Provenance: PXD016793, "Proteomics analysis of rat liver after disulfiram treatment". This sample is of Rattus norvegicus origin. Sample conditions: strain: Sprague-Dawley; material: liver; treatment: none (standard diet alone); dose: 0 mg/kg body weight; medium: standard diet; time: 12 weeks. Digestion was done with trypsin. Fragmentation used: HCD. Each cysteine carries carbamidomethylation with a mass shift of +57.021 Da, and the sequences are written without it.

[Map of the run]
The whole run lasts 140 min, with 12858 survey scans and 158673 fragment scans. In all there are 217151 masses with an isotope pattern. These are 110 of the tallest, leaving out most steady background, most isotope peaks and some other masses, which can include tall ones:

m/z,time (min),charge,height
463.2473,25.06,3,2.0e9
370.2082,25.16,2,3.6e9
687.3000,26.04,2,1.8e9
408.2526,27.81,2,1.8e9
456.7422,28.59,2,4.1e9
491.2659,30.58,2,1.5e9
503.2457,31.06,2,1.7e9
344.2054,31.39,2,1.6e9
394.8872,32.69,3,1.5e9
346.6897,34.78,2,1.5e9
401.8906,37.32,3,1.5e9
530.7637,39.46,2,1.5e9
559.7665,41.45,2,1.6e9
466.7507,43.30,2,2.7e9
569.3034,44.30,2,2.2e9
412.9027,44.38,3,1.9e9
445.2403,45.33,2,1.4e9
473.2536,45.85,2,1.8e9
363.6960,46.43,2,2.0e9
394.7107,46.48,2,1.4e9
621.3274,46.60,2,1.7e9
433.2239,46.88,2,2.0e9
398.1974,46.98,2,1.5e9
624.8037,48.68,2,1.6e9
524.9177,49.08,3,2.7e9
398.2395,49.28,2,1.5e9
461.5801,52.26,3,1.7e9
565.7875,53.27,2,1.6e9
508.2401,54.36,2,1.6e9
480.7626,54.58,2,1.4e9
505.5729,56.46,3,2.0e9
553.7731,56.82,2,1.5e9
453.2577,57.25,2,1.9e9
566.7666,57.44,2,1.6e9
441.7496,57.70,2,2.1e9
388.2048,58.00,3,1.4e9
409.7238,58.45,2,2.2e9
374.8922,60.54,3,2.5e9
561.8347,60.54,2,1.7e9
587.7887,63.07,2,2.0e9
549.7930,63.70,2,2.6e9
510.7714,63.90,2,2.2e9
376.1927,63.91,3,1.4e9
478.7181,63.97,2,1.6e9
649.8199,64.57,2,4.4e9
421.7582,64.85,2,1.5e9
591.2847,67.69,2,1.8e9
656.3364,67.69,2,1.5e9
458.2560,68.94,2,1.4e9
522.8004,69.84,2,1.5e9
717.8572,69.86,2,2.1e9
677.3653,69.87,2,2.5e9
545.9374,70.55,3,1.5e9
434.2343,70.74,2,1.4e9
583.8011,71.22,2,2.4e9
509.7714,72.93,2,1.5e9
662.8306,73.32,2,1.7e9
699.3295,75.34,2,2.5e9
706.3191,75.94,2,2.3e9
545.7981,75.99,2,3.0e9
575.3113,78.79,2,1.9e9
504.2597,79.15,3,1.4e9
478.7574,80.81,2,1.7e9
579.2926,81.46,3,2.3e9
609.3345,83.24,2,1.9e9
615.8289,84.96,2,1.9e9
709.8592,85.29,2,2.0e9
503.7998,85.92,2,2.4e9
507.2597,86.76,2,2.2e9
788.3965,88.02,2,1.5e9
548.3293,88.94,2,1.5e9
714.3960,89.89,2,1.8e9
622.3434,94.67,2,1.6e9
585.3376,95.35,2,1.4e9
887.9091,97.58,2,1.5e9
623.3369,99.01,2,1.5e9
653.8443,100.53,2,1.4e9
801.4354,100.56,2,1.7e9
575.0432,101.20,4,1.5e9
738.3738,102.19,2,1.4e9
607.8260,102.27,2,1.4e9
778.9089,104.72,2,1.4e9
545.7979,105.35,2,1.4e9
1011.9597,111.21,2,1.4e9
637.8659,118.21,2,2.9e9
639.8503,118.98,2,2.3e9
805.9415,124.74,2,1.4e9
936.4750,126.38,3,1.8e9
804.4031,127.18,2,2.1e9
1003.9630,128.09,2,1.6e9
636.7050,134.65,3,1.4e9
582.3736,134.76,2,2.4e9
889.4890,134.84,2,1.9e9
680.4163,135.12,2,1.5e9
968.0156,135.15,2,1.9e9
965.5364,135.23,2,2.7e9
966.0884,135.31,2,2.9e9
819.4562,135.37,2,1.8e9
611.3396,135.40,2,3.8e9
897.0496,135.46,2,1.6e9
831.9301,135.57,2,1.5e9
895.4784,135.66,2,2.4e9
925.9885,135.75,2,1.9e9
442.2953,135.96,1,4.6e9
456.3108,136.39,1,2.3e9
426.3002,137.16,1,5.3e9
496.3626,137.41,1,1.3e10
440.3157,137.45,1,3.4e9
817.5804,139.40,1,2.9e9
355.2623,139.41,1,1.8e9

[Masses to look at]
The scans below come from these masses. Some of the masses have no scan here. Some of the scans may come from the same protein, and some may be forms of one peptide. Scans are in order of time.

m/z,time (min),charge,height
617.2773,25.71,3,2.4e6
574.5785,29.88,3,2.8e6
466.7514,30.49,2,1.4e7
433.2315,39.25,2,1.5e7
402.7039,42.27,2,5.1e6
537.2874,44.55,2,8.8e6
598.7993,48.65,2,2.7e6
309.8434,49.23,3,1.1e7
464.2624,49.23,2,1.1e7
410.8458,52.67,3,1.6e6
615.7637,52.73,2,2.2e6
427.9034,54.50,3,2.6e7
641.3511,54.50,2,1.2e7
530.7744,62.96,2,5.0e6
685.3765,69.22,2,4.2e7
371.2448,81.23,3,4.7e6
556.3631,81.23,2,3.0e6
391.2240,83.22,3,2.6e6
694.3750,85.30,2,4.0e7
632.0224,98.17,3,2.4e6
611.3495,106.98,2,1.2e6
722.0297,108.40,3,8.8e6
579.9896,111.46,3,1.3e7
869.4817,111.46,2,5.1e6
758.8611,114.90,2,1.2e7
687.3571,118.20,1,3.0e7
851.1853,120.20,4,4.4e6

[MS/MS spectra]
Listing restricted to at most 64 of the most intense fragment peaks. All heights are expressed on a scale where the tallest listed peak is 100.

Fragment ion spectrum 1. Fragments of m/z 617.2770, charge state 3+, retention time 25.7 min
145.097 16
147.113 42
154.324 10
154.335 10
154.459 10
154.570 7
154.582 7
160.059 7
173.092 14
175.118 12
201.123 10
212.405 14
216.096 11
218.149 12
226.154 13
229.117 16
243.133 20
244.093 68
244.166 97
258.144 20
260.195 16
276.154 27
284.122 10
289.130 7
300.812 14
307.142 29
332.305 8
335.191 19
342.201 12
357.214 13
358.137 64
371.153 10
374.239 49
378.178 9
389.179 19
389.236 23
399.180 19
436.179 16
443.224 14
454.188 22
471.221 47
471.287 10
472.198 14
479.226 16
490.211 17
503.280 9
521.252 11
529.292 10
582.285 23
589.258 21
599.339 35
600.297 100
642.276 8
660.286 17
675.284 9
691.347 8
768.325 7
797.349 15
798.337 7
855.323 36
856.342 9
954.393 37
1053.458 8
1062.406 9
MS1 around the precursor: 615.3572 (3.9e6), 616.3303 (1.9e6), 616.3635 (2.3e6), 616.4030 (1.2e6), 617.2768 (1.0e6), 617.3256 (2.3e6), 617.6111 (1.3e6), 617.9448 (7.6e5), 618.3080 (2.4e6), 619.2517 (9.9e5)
Possible peptides:
* KGSGSNEHVVTCDTACK | 99%
Protein: Transmembrane protein 214 (Tmem214, A1L1L2)
Fragment annotation: {"y1": 147.113, "y8": 954.393, "y7": 855.323, "y2": 307.142, "b8 2+": 399.180, "b7": 660.286, "y4": 479.226, "b8": 797.349, "y3": 378.178, "y9": 1053.458, "b7-H2O": 642.276, "y2-H2O": 289.130}

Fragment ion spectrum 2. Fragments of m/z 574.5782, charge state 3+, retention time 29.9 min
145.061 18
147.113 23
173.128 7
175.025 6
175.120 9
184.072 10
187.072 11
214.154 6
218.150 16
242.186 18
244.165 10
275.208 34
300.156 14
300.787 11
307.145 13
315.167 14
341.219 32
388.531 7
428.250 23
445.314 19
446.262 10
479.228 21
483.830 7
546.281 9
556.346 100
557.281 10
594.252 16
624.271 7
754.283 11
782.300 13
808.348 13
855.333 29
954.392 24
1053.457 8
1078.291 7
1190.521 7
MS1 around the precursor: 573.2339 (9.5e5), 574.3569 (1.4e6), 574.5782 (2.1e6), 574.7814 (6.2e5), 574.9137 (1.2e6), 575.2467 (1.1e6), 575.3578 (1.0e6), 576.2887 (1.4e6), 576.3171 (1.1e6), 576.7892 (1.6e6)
Relative to scan 1, this peptide measures about 128.10 Da lighter. Recurring here: scan 1's y1, y2, y4, y7, y8 and y9.
Possible peptides:
* GSGSNEHVVTCDTACK | 99%
Protein: Transmembrane protein 214 (Tmem214, A1L1L2)
Fragment annotation: {"y7": 855.333, "y8": 954.392, "y1": 147.113, "y4": 479.228, "b2": 145.061, "y5": 594.252, "y2": 307.145, "y6": 754.283, "b3-H2O": 184.072, "y9": 1053.457, "y10": 1190.521}

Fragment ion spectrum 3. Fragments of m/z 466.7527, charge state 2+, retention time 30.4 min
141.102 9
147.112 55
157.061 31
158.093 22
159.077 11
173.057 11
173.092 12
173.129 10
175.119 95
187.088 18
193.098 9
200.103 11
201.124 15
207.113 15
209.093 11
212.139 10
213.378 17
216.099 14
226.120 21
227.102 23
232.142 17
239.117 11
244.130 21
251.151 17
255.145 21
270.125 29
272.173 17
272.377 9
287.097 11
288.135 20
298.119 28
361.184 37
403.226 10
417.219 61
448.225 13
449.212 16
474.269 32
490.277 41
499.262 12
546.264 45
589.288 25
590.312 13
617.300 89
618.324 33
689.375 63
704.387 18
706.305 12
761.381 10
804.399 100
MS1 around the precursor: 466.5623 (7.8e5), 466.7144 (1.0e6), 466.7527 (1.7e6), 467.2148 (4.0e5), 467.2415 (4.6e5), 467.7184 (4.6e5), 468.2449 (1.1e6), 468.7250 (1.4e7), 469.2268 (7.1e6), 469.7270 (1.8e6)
Possible peptides:
* KDAQAFPR | 99%
Protein: Pyridine nucleotide-disulfide oxidoreductase domain-containing protein 2 (Pyroxd2, Q68FT3)
Fragment annotation: {"y7": 804.399, "y1": 175.119, "y6": 689.375, "y4": 490.277, "b2-NH3": 227.102, "y1-NH3": 158.093, "y2-NH3": 255.145, "b2": 244.130, "b2-H2O": 226.120, "y2": 272.173}

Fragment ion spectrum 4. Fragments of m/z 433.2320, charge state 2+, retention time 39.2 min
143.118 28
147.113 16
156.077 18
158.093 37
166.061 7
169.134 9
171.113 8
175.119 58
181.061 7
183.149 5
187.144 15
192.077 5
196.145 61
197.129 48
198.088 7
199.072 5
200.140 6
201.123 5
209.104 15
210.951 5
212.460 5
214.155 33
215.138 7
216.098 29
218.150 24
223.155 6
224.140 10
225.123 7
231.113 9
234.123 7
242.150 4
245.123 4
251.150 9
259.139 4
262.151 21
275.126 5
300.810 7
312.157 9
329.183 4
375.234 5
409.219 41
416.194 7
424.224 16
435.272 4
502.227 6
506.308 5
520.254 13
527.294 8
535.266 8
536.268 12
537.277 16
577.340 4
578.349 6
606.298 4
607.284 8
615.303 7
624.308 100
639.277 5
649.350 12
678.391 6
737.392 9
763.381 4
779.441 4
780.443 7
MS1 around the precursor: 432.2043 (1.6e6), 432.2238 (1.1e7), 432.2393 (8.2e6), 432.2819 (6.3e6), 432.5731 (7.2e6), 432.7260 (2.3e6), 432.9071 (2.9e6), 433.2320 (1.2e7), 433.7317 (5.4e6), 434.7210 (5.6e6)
Possible peptides:
* QISQFSR | 99%
Protein: Pyridine nucleotide-disulfide oxidoreductase domain-containing protein 2 (Pyroxd2, Q68FT3)
Fragment annotation: {"y5": 624.308, "y1": 175.119, "y3": 409.219, "y1-NH3": 158.093, "a2": 214.155, "int. SQ": 216.098, "y2": 262.151, "prec-H2O 2+": 424.224, "y4": 537.277, "y4-NH3": 520.254, "b2-H2O": 224.140, "b3-NH3": 312.157, "y6": 737.392, "y5-NH3": 607.284, "b2-NH3": 225.123, "int. SQ-H2O": 198.088, "int. IS": 201.123, "y5-H2O": 606.298, "b3": 329.183, "b2": 242.150, "y2-NH3": 245.123}
Likely also present: AVAHHTTAAFIR (3+, m/z 432.24): b2 171.113, y3 435.272, y4 506.308, y6 678.391, y7 779.441

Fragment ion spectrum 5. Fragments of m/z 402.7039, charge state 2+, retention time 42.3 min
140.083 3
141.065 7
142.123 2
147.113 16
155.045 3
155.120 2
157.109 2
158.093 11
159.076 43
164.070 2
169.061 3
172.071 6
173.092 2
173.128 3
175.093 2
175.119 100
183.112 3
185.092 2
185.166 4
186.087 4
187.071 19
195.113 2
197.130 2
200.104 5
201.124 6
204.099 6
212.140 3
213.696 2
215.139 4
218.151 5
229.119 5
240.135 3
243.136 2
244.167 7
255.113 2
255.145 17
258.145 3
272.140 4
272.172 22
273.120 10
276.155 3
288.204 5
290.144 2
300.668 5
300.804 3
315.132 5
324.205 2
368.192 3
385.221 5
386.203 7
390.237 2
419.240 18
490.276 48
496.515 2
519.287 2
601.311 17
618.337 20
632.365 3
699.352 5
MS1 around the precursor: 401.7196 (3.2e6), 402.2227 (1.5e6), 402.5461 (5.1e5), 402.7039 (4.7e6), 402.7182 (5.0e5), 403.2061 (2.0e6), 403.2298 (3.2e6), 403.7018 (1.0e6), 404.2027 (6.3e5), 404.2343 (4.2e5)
Compared with scan 3, this peptide measures about 128.10 Da lighter. Shared peaks include that scan's y1, y2 and y4.
Possible peptides:
* DAQAFPR | 98%
Protein: Pyridine nucleotide-disulfide oxidoreductase domain-containing protein 2 (Pyroxd2, Q68FT3)
Fragment annotation: {"y1": 175.119, "y4": 490.276, "a2": 159.076, "y2": 272.172, "y5": 618.337, "b2": 187.071, "y3": 419.240, "y2-NH3": 255.145, "y5-NH3": 601.311, "y1-NH3": 158.093, "b3": 315.132, "int. AQ": 200.104, "b2-H2O": 169.061, "y1-H2O": 157.109}

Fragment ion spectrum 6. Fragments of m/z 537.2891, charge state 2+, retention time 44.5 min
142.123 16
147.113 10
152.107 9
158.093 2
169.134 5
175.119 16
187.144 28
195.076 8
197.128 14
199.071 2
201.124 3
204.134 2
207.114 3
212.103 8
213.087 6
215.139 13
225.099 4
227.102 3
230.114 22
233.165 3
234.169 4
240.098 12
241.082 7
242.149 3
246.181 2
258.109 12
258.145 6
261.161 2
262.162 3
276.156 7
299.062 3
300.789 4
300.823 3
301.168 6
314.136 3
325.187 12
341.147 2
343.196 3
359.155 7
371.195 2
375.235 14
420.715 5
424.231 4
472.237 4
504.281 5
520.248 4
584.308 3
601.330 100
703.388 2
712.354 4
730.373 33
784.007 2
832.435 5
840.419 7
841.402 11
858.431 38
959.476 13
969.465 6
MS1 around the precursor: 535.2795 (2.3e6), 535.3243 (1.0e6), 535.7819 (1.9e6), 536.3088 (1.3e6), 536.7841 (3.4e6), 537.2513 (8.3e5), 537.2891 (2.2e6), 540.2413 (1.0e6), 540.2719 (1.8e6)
Possible peptides:
* LTQEPESIR via the M+1 peak | 90%
Fragment annotation: {"y5": 601.330, "y7": 858.431, "y6": 730.373, "a2": 187.144, "int. TQ": 230.114, "y1": 175.119, "b2-H2O": 197.128, "y3": 375.235, "b2": 215.139, "y8": 959.476, "b3-H2O": 325.187, "int. QE-H2O": 240.098, "int. QE": 258.109, "y7-NH3": 841.402, "int. TQ-H2O": 212.103, "y7-H2O": 840.419, "int. TQE": 359.155, "y5 2+": 301.168, "y7-H2O 2+": 420.715, "y4": 504.281, "b4": 472.237, "int. SI": 201.124, "y5-NH3": 584.308, "b3": 343.196, "int. PES": 314.136, "int. EP": 227.102, "int. TQE-H2O": 341.147, "y1-NH3": 158.093}

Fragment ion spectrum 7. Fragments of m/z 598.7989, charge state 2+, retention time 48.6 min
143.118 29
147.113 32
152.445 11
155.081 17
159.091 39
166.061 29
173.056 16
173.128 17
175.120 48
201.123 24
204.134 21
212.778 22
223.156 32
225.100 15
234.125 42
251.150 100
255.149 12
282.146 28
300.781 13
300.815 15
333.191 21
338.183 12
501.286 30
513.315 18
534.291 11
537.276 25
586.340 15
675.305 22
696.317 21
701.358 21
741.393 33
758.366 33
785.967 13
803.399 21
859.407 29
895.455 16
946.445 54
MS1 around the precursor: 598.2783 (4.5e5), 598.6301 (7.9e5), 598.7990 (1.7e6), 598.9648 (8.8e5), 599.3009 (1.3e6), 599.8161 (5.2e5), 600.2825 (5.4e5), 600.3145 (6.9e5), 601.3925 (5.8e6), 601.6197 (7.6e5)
Possible peptides:
* LHSTPCPAWK | 99%
Protein: Pyridine nucleotide-disulfide oxidoreductase domain-containing protein 2 (Pyroxd2, Q68FT3)
Fragment annotation: {"b2": 251.150, "y8": 946.445, "Imm-W": 159.091, "y6": 758.366, "a2": 223.156, "y1": 147.113, "y4": 501.286, "y7": 859.407, "y2": 333.191, "b6": 696.317, "int. HS": 225.100, "b3": 338.183}

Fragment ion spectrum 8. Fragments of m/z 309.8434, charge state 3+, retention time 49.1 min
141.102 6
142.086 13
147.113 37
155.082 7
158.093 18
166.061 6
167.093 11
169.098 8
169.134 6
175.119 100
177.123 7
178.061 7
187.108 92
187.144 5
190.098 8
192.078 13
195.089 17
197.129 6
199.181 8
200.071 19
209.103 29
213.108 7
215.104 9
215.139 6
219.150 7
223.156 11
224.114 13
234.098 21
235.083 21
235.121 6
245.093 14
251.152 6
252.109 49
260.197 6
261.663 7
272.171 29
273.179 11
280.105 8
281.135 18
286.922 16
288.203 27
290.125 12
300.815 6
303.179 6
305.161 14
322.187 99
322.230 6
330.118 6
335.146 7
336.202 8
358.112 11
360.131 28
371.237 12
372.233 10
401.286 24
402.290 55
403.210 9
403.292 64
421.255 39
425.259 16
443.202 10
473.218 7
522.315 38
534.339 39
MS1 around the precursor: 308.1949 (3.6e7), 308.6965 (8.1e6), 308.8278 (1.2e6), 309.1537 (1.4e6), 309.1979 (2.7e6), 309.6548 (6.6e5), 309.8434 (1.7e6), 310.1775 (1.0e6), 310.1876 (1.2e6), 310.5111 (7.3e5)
Possible peptides:
* NAAHIVFR | 99%
Protein: Pyridine nucleotide-disulfide oxidoreductase domain-containing protein 2 (Pyroxd2, Q68FT3)
Fragment annotation: {"y1": 175.119, "y2": 322.187, "y3": 421.255, "y4": 534.339, "a2": 158.093, "y2-NH3": 305.161, "y5 2+": 336.202}

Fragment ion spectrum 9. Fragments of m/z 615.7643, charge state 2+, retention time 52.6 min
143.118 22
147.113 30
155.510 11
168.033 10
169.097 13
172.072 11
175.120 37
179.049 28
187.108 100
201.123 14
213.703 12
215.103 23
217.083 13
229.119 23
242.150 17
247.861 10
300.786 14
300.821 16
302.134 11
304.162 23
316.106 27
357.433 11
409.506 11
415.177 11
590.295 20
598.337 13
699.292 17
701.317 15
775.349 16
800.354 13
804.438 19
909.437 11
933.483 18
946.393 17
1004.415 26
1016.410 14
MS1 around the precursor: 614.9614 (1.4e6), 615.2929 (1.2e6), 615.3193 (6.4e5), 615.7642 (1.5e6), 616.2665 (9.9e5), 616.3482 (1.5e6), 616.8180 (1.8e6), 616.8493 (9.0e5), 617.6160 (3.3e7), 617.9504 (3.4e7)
Possible peptides:
* DVSETHFVHC | 99%
Protein: Insulin-like growth factor-binding protein complex acid labile subunit (Igfals, P35859)
Fragment annotation: {"a2": 187.108, "y1": 179.049, "y2": 316.106, "b2": 215.103, "y5": 699.292, "y8": 1016.410, "y6": 800.354, "b3": 302.134, "y3": 415.177}

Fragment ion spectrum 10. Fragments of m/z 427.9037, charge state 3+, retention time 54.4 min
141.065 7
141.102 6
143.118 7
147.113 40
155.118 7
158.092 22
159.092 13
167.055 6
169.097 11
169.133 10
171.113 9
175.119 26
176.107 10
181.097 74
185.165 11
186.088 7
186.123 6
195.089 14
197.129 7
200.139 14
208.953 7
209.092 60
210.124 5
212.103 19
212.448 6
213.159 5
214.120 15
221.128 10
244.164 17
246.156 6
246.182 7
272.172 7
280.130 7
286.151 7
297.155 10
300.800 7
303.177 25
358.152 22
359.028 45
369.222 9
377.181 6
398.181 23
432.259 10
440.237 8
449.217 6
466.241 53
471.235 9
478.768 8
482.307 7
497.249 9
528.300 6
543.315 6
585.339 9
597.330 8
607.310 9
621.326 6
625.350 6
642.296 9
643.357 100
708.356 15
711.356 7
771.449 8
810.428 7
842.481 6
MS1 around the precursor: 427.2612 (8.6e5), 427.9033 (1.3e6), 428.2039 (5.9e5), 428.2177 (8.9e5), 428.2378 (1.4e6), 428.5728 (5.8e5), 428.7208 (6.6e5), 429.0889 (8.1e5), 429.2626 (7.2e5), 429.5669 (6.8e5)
Possible peptides:
* EPVNAKPNWVK | 99%
Protein: NADH dehydrogenase [ubiquinone] 1 subunit C1, mitochondrial (Ndufc1, A6JV65)
Fragment annotation: {"y5": 643.357, "b2-H2O": 209.092, "y1": 147.113, "int. PNW": 398.181, "Imm-W": 159.092, "y3": 432.259, "int. PNWV": 497.249, "y8 2+": 478.768, "y6": 771.449, "y2": 246.182, "y7": 842.481, "y9 2+": 528.300, "b6-H2O": 621.326}
Likely also present: GHYLCSVYGAR (3+, m/z 428.20): y1 175.119, b2 195.089, y2 246.156, y3 303.177, b3 358.152, y4 466.241, b4 471.235

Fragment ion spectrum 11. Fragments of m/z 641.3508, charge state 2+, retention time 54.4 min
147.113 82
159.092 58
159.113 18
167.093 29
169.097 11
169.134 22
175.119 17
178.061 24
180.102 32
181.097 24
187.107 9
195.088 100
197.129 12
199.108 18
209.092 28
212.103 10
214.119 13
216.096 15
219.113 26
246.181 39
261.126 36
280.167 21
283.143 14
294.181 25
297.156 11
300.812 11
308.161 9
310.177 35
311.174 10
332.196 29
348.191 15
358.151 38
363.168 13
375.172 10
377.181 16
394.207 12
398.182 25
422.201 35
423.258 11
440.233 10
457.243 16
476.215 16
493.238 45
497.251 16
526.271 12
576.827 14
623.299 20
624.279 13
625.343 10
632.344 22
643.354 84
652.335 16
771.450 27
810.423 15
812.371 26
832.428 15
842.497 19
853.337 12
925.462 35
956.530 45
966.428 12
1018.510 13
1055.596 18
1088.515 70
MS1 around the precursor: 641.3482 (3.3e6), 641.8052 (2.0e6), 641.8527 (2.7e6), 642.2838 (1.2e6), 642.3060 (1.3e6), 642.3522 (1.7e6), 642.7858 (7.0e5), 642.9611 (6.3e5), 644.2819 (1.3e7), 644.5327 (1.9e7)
The same neutral mass as scan 10, in a different charge state and at about the same time. Shared peaks include that scan's y1, y2, y5 and y6.
Possible peptides:
* EPVNAKPNWVK | 99%
Protein: NADH dehydrogenase [ubiquinone] 1 subunit C1, mitochondrial (Ndufc1, A6JV65)
Fragment annotation: {"y5": 643.354, "y1": 147.113, "Imm-W": 159.092, "y8": 956.530, "b5-H2O": 493.238, "y2": 246.181, "b4-H2O": 422.201, "b2-H2O": 209.092, "y6": 771.450, "int. PNW": 398.182, "prec-H2O 2+": 632.344, "a2": 199.108, "y9": 1055.596, "int. PNWV": 497.251, "b8-H2O": 832.428, "y10 2+": 576.827, "b9-H2O": 1018.510, "b6-H2O 2+": 311.174, "b3-H2O": 308.161}

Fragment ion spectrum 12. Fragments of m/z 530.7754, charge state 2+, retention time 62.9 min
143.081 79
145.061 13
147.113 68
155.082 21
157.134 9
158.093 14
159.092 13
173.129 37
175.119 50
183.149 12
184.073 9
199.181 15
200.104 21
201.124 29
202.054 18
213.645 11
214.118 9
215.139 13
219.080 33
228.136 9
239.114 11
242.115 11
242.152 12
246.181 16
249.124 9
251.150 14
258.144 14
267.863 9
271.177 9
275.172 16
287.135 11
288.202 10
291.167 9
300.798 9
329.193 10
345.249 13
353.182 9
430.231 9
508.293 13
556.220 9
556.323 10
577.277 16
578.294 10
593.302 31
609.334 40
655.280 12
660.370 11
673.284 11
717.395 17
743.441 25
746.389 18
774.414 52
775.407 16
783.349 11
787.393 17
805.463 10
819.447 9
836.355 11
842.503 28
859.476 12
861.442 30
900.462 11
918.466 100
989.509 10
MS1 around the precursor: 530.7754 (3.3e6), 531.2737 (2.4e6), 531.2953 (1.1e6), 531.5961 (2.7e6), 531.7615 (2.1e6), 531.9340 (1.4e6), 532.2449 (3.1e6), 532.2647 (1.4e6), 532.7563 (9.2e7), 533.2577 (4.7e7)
Possible peptides:
* AAGSGGWEVVK | 99%
Protein: Transmembrane protein 214 (Tmem214, A1L1L2)
Fragment annotation: {"y9": 918.466, "b2": 143.081, "y1": 147.113, "y7": 774.414, "y8": 861.442, "b3": 200.104, "y6": 717.395, "y2": 246.181, "Imm-W": 159.092, "y3": 345.249, "y9-H2O": 900.462, "b4": 287.135, "y5": 660.370, "y10": 989.509}

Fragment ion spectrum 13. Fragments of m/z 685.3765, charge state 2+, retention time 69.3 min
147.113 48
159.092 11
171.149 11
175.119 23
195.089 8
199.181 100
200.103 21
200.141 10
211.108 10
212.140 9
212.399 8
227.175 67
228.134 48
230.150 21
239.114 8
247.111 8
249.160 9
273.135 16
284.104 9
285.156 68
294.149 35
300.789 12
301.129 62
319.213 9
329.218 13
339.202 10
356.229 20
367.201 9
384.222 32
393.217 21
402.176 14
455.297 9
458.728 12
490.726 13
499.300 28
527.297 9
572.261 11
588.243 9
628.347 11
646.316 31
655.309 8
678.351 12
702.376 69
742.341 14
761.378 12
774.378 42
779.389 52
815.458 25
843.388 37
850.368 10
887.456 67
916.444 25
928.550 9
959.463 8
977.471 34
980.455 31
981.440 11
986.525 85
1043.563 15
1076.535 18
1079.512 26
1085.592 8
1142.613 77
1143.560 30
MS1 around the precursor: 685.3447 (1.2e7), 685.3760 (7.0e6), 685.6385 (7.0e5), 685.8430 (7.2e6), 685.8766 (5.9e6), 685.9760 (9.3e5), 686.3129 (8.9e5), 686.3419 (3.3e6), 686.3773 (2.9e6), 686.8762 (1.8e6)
Possible peptides:
* VQGVVLQGGEEVR | 99%
Protein: Pyridine nucleotide-disulfide oxidoreductase domain-containing protein 2 (Pyroxd2, Q68FT3)
Fragment annotation: {"y9": 986.525, "y11": 1142.613, "b3": 285.156, "y8": 887.456, "b2": 228.134, "y7": 774.378, "b4": 384.222, "y6": 646.316, "y1": 175.119, "a4": 356.229, "y5-NH3": 572.261, "b2-NH3": 211.108, "a2": 200.141, "b4-NH3": 367.201, "y10": 1085.592}
Likely also present: IIYHTSFDVM(ox)K (2+, m/z 685.34): y1 147.113, b2 227.175, y2 294.149, y3 393.217, b4 527.297, b5 628.347, y5 655.309, y6 742.341, y7 843.388, b8 977.471, y8 980.455, b9 1076.535

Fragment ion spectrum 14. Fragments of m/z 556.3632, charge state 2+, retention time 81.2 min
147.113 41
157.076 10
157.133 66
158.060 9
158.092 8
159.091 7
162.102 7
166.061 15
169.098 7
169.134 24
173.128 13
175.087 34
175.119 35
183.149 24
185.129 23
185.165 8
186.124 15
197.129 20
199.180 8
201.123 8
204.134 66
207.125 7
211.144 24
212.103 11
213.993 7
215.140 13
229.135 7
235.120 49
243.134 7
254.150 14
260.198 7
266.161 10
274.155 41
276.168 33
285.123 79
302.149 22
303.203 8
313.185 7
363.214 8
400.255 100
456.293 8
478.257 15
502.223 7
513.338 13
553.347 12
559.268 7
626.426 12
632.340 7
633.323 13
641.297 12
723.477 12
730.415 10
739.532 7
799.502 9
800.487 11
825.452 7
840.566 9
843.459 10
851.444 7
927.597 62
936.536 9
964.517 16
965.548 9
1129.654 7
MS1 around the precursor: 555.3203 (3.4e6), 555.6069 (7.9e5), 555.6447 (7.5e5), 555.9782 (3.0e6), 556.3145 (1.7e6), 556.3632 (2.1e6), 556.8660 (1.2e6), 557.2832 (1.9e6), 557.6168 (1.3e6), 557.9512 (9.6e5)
Possible peptides:
* ALSTLRPLLK | 98%
Protein: Pyridine nucleotide-disulfide oxidoreductase domain-containing protein 2 (Pyroxd2, Q68FT3)
Fragment annotation: {"a2": 157.133, "y8": 927.597, "y1": 147.113, "b2": 185.129, "b3-H2O": 254.150, "y5": 626.426, "y7": 840.566, "b6-NH3 2+": 313.185, "y2": 260.198}

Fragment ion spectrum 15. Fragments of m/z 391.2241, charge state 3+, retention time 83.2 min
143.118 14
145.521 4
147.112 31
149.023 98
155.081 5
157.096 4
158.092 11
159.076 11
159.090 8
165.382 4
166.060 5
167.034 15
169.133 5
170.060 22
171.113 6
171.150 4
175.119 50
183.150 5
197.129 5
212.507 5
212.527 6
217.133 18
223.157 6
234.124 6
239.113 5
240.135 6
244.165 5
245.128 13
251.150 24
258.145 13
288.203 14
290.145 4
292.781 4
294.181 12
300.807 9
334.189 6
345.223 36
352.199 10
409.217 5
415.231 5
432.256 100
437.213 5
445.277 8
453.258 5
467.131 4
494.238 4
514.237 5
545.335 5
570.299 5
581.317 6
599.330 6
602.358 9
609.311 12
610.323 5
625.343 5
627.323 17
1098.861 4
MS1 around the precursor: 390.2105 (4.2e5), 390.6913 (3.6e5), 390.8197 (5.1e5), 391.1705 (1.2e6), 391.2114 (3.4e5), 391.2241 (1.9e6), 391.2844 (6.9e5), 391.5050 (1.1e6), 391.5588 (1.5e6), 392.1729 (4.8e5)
Possible peptides:
* LHTFAGLSGLR | 99%
Protein: Insulin-like growth factor-binding protein complex acid labile subunit (Igfals, P35859)
Fragment annotation: {"y4": 432.256, "y1": 175.119, "y3": 345.223, "b2": 251.150, "b6": 627.323, "y2": 288.203, "int. GL-CO": 143.118, "int. GLS": 258.145, "b6-H2O": 609.311, "y1-NH3": 158.092, "b3": 352.199, "y6": 602.358, "a2": 223.157, "int. GL": 171.113, "a6": 599.330, "b3-H2O": 334.189, "int. GLS-H2O": 240.135, "y4-NH3": 415.231, "b5": 570.299, "y5": 545.335, "int. HT": 239.113}

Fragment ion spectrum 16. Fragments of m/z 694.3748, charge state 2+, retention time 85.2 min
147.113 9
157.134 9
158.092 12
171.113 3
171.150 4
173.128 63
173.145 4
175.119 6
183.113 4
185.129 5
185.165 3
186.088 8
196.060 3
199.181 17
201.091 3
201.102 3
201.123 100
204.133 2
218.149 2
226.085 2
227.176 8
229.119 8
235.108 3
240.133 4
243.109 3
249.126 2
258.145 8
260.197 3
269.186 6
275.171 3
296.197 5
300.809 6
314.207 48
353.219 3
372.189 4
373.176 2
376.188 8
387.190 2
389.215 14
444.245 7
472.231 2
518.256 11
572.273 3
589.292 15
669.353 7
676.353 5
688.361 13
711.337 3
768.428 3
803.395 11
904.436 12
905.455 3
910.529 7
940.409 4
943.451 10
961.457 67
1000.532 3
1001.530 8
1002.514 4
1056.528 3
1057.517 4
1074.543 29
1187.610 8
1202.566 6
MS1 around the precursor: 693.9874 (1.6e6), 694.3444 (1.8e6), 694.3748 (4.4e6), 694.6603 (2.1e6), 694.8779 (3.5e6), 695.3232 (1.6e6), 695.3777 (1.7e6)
Possible peptides:
* SLLLGTDVAENQK | 99%
Protein: Pyridine nucleotide-disulfide oxidoreductase domain-containing protein 2 (Pyroxd2, Q68FT3)
Fragment annotation: {"b2": 201.123, "y9": 961.457, "a2": 173.128, "b3": 314.207, "y10": 1074.543, "int. LL-CO": 199.181, "y5": 589.292, "y3": 389.215, "y6": 688.361, "y8": 904.436, "y7": 803.395, "y4": 518.256, "y9-H2O": 943.451, "y1": 147.113, "y2-NH3": 258.145, "int. LL": 227.176, "b3-H2O": 296.197, "y3-NH3": 372.189, "y10-NH3": 1057.517, "b2-H2O": 183.113, "int. NQ": 243.109, "y5-NH3": 572.273, "y10-H2O": 1056.528, "int. LG": 171.113, "y2": 275.171, "y9-H2O 2+": 472.231}

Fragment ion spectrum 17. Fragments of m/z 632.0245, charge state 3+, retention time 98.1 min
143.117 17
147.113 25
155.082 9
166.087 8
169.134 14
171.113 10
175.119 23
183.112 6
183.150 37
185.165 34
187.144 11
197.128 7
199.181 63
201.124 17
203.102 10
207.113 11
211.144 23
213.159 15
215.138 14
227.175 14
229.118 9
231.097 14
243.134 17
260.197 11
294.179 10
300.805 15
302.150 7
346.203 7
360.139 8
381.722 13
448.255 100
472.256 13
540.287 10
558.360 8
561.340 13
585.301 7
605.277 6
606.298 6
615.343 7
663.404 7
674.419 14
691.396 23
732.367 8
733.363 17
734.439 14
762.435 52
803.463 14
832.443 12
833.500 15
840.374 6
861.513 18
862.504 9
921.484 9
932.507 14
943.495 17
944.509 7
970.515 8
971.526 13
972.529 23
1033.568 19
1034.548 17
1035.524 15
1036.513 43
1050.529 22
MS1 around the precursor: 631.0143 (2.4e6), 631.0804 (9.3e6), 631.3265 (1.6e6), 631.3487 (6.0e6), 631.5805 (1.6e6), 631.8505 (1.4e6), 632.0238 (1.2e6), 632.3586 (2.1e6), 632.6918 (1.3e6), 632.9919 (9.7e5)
Possible peptides:
* RHVIGGAAVTEEIIPGFK | 99%
Protein: Pyridine nucleotide-disulfide oxidoreductase domain-containing protein 2 (Pyroxd2, Q68FT3)
Fragment annotation: {"y4": 448.255, "b8": 762.435, "y1": 147.113, "b7": 691.396, "y9": 1033.568, "b9": 861.513, "y7": 803.463, "y8": 932.507, "a8": 734.439, "y6": 674.419, "b8 2+": 381.722, "y5": 561.340, "y2": 294.179, "int. TEE": 360.139, "int. PGF": 302.150, "b7 2+": 346.203, "a7": 663.404}

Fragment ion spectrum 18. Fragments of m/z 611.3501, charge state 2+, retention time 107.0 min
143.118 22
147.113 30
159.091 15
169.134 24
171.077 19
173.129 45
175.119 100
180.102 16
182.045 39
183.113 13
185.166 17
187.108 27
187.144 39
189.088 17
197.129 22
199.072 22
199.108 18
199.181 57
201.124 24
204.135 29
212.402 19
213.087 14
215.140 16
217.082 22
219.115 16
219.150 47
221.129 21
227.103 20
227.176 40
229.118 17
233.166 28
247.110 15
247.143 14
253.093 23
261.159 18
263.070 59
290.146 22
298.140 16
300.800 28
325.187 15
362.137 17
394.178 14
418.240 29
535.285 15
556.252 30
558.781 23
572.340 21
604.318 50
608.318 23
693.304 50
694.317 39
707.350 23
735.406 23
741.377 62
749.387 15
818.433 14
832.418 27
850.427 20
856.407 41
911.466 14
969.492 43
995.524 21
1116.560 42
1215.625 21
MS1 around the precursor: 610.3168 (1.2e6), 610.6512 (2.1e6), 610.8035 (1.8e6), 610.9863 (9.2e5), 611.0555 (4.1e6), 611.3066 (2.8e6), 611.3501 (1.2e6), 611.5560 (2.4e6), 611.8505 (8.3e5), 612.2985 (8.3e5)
Possible peptides:
* LLLM(ox)YPNLTK | 55%
Protein: Transmembrane protein 214 (Tmem214, A1L1L2), if the peptide is right
Fragment annotation: {"a2": 199.181, "b2": 227.176, "y1": 147.113, "y6": 735.406, "y8": 995.524, "y5": 572.340}

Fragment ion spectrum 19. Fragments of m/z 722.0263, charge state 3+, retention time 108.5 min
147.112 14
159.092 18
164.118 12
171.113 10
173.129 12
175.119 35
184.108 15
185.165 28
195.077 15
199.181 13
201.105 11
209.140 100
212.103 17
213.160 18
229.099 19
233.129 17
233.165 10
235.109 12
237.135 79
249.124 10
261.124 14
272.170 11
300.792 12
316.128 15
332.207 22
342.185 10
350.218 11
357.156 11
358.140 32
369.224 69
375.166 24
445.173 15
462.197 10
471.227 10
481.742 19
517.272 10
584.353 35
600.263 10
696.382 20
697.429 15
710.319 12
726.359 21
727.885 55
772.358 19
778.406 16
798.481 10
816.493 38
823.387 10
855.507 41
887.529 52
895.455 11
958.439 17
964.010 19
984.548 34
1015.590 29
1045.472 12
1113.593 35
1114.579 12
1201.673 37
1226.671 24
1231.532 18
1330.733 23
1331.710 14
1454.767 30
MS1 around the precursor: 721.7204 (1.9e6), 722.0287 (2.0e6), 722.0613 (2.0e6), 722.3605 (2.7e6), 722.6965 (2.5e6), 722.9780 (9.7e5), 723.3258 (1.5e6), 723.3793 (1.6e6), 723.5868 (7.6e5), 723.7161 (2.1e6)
Possible peptides:
* NPYSFTPMLEEGTLSKPPR | 90%
Protein: Pyridine nucleotide-disulfide oxidoreductase domain-containing protein 2 (Pyroxd2, Q68FT3)
Fragment annotation: {"y3": 369.224, "y13 2+": 727.885, "y8": 855.507, "y5": 584.353, "y1": 175.119, "y10": 1113.593, "y9": 984.548, "b3-NH3": 358.140, "y13": 1454.767, "b3": 375.166, "y11": 1226.671, "b2": 212.103, "y14 2+": 778.406, "y6": 697.429, "a2": 184.108, "b2-NH3": 195.077, "b4-NH3": 445.173, "b6": 710.319, "y2": 272.170, "b3-H2O": 357.156, "y16 2+": 895.455, "int. PMLE": 471.227, "y7": 798.481, "b4": 462.197, "int. PML": 342.185}
Likely also present: HVIAQFHEWQAGTGLILSR (3+, m/z 721.72): b2 237.135, b3 350.218, b6 696.382, y8 816.493, y9 887.529, y10 1015.590, y11 1201.673

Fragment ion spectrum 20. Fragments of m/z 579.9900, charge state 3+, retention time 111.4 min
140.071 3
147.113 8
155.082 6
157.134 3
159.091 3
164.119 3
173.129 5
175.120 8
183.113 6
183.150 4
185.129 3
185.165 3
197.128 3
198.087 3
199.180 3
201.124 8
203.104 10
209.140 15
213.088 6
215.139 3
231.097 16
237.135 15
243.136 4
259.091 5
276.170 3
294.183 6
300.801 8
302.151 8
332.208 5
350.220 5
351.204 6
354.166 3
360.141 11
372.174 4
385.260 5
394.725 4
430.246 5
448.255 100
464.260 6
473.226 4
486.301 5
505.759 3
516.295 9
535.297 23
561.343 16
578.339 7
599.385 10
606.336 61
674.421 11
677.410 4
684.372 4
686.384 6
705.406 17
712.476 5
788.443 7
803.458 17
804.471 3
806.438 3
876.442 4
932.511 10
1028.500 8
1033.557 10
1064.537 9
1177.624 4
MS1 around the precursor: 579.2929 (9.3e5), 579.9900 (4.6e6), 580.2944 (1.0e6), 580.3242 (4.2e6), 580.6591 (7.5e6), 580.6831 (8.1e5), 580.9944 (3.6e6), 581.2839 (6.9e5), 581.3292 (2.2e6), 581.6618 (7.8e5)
Against scan 17, the neutral mass is about 156.10 Da lighter. Recurring here: that scan's y1, y2, y4, y5, y6, y7, y8 and y9. Moved by the same mass: that scan's b7 to 535.297 (b6 here), b8 to 606.336 (b7 here), b9 to 705.406 (b8 here).
Possible peptides:
* HVIGGAAVTEEIIPGFK | 99%
Protein: Pyridine nucleotide-disulfide oxidoreductase domain-containing protein 2 (Pyroxd2, Q68FT3)
Fragment annotation: {"y4": 448.255, "b7": 606.336, "b6": 535.297, "y7": 803.458, "b8": 705.406, "int. TE": 231.097, "y5": 561.343, "a2": 209.140, "b2": 237.135, "y6": 674.421, "int. TEE": 360.141, "y9": 1033.557, "int. TE-CO": 203.104, "y8": 932.511, "b11": 1064.537, "y1": 147.113, "int. PGF": 302.151, "int. VT": 201.124, "a7": 578.339, "b9-H2O": 788.443, "int. PG": 155.082, "int. VT-H2O": 183.113, "y3": 351.204, "y2": 294.183, "b5": 464.260, "int. TE-H2O": 213.088, "b3": 350.220, "int. VT-CO": 173.129, "b3-H2O": 332.208, "int. EE": 259.091, "y4-H2O": 430.246, "b9-H2O 2+": 394.725, "int. EEI": 372.174, "a8": 677.410, "int. EI": 243.136, "int. TEEI": 473.226, "b12": 1177.624, "int. EEI-H2O": 354.166, "int. EI-CO": 215.139, "y2-H2O": 276.170}
Likely also present: RLDADLGGTEILTPLR (3+, m/z 580.66): y1 175.120, y4 486.301, y5 599.385, b6 684.372, y6 712.476, b10 1028.500

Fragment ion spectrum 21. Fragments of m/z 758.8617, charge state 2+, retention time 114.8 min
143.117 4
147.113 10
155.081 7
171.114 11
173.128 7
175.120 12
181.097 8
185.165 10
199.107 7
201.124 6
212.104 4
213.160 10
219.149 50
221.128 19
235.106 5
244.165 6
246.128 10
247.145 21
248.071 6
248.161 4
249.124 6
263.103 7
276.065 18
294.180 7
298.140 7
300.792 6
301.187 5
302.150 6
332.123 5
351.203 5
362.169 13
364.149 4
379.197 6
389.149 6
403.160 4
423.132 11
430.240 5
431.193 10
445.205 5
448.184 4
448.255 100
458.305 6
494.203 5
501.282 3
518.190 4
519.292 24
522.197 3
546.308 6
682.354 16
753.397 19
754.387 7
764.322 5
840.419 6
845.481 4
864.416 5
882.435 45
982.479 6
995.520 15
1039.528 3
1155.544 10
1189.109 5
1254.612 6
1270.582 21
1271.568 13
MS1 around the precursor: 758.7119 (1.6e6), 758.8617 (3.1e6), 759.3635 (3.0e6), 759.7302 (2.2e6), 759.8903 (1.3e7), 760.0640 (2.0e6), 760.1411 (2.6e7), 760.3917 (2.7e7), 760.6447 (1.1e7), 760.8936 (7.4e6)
Possible peptides:
* VFDCIEAYAPGFK | 99%
Protein: Pyridine nucleotide-disulfide oxidoreductase domain-containing protein 2 (Pyroxd2, Q68FT3)
Fragment annotation: {"y4": 448.255, "a2": 219.149, "y8": 882.435, "y5": 519.292, "b2": 247.145, "y11": 1270.582, "y7": 753.397, "int. DC": 276.065, "y6": 682.354, "y9": 995.520, "b3": 362.169, "int. FDC": 423.132, "y10": 1155.544, "y1": 147.113, "y2": 294.180, "int. PG": 155.081, "int. FD": 263.103, "int. PGF": 302.150, "int. DCI": 389.149, "int. DC-CO": 248.071, "y8-H2O": 864.416, "b6": 764.322, "a4": 494.203, "int. AY": 235.106, "y3": 351.203, "int. DCIE": 518.190, "int. EAY": 364.149, "b4": 522.197}

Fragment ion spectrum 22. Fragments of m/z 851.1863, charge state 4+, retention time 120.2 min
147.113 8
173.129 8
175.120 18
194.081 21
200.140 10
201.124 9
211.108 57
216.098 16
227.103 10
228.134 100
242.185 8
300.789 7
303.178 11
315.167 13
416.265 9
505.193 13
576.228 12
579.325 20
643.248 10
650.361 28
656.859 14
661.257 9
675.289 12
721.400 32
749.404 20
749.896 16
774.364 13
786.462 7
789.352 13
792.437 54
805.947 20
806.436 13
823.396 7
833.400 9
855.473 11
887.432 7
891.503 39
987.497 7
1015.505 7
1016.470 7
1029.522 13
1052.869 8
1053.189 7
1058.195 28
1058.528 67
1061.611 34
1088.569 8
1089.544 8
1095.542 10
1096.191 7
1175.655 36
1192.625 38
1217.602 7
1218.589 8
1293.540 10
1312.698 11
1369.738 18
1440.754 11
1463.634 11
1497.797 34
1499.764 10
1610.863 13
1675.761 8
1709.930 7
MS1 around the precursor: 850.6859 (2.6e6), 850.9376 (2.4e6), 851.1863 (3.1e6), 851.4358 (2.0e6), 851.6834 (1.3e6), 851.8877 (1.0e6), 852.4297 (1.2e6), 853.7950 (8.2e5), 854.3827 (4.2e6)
Possible peptides:
* VQSGAN(deam)GCLKPEYDAVVIGAGHNGLVAAAYLQR via the M+2 peak | 80%
* VQSGANGCLKPEYDAVVIGAGHNGLVAAAYLQR via the M+3 peak | 10%
Either deamidation, or the instrument picked a heavier isotope.
Protein: Pyridine nucleotide-disulfide oxidoreductase domain-containing protein 2 (Pyroxd2, Q68FT3)
Fragment annotation (top candidate): {"b2": 228.134, "y31 3+ 13C": 1058.528, "b2-NH3": 211.108, "y7": 792.437, "y8": 891.503, "y23 2+": 1192.625, "y11": 1175.655, "y15": 1497.797, "y10": 1061.611, "y6": 721.400, "y5": 650.361, "y31 3+": 1058.195, "y4": 579.325, "y16 2+": 805.947, "y15 2+": 749.404, "y1": 175.120, "y13": 1369.738, "int. QS": 216.098, "y12 2+": 656.859, "y16": 1610.863, "b3": 315.167, "int. PEYD": 505.193, "int. PEYDA": 576.228, "y12": 1312.698, "y17 2+": 855.473, "y2": 303.178, "y14": 1440.754, "b11-H2O": 1095.542, "int. PE": 227.103, "a2": 200.140, "y3": 416.265, "int. LK": 242.185, "b10": 1016.470, "y17": 1709.930}

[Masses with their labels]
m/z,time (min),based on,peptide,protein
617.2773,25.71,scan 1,KGSGSNEHVVTCDTACK,Tmem214
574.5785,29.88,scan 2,GSGSNEHVVTCDTACK,Tmem214
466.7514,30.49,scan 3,KDAQAFPR,Pyroxd2
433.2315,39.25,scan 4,QISQFSR,Pyroxd2
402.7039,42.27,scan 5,DAQAFPR,Pyroxd2
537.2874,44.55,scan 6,LTQEPESIR via the M+1 peak,-
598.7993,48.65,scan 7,LHSTPCPAWK,Pyroxd2
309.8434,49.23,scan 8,NAAHIVFR,Pyroxd2
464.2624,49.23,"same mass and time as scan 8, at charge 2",NAAHIVFR,Pyroxd2
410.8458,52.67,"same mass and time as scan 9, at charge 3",DVSETHFVHC,Igfals
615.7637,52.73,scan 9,DVSETHFVHC,Igfals
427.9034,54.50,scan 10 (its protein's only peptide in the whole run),EPVNAKPNWVK,Ndufc1 (rests on one peptide)
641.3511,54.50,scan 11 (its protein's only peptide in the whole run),EPVNAKPNWVK,Ndufc1 (rests on one peptide)
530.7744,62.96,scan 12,AAGSGGWEVVK,Tmem214
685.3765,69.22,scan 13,VQGVVLQGGEEVR,Pyroxd2
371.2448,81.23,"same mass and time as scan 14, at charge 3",ALSTLRPLLK,Pyroxd2
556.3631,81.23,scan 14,ALSTLRPLLK,Pyroxd2
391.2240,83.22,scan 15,LHTFAGLSGLR,Igfals
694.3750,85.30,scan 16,SLLLGTDVAENQK,Pyroxd2
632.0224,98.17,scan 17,RHVIGGAAVTEEIIPGFK,Pyroxd2
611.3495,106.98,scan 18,LLLM(ox)YPNLTK (uncertain),"Tmem214, if the peptide is right"
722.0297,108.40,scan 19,NPYSFTPMLEEGTLSKPPR,Pyroxd2
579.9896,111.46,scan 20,HVIGGAAVTEEIIPGFK,Pyroxd2
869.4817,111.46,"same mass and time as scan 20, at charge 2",HVIGGAAVTEEIIPGFK,Pyroxd2
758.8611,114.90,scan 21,VFDCIEAYAPGFK,Pyroxd2
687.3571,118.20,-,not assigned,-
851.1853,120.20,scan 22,VQSGAN(deam)GCLKPEYDAVVIGAGHNGLVAAAYLQR via the M+2 peak (uncertain),Pyroxd2

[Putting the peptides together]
- Scans 1, 2 and 12: 3 peptides of Transmembrane protein 214 (Tmem214, A1L1L2). These scans cover residues 5-15 and 451-467 of its 685 residues. Scan 18 may belong here too.
- Scans 3, 4, 5, 7, 8, 13, 14, 16, 17, 19, 20, 21 and 22: 13 peptides of Pyridine nucleotide-disulfide oxidoreductase domain-containing protein 2 (Pyroxd2, Q68FT3). These scans cover residues 12-21, 23-55, 66-83, 115-161, 198-207, 322-334, 483-495 and 569-576 of its 581 residues.
- Scans 9 and 15: 2 peptides of Insulin-like growth factor-binding protein complex acid labile subunit (Igfals, P35859). These scans cover residues 403-413 and 594-603 of its 603 residues.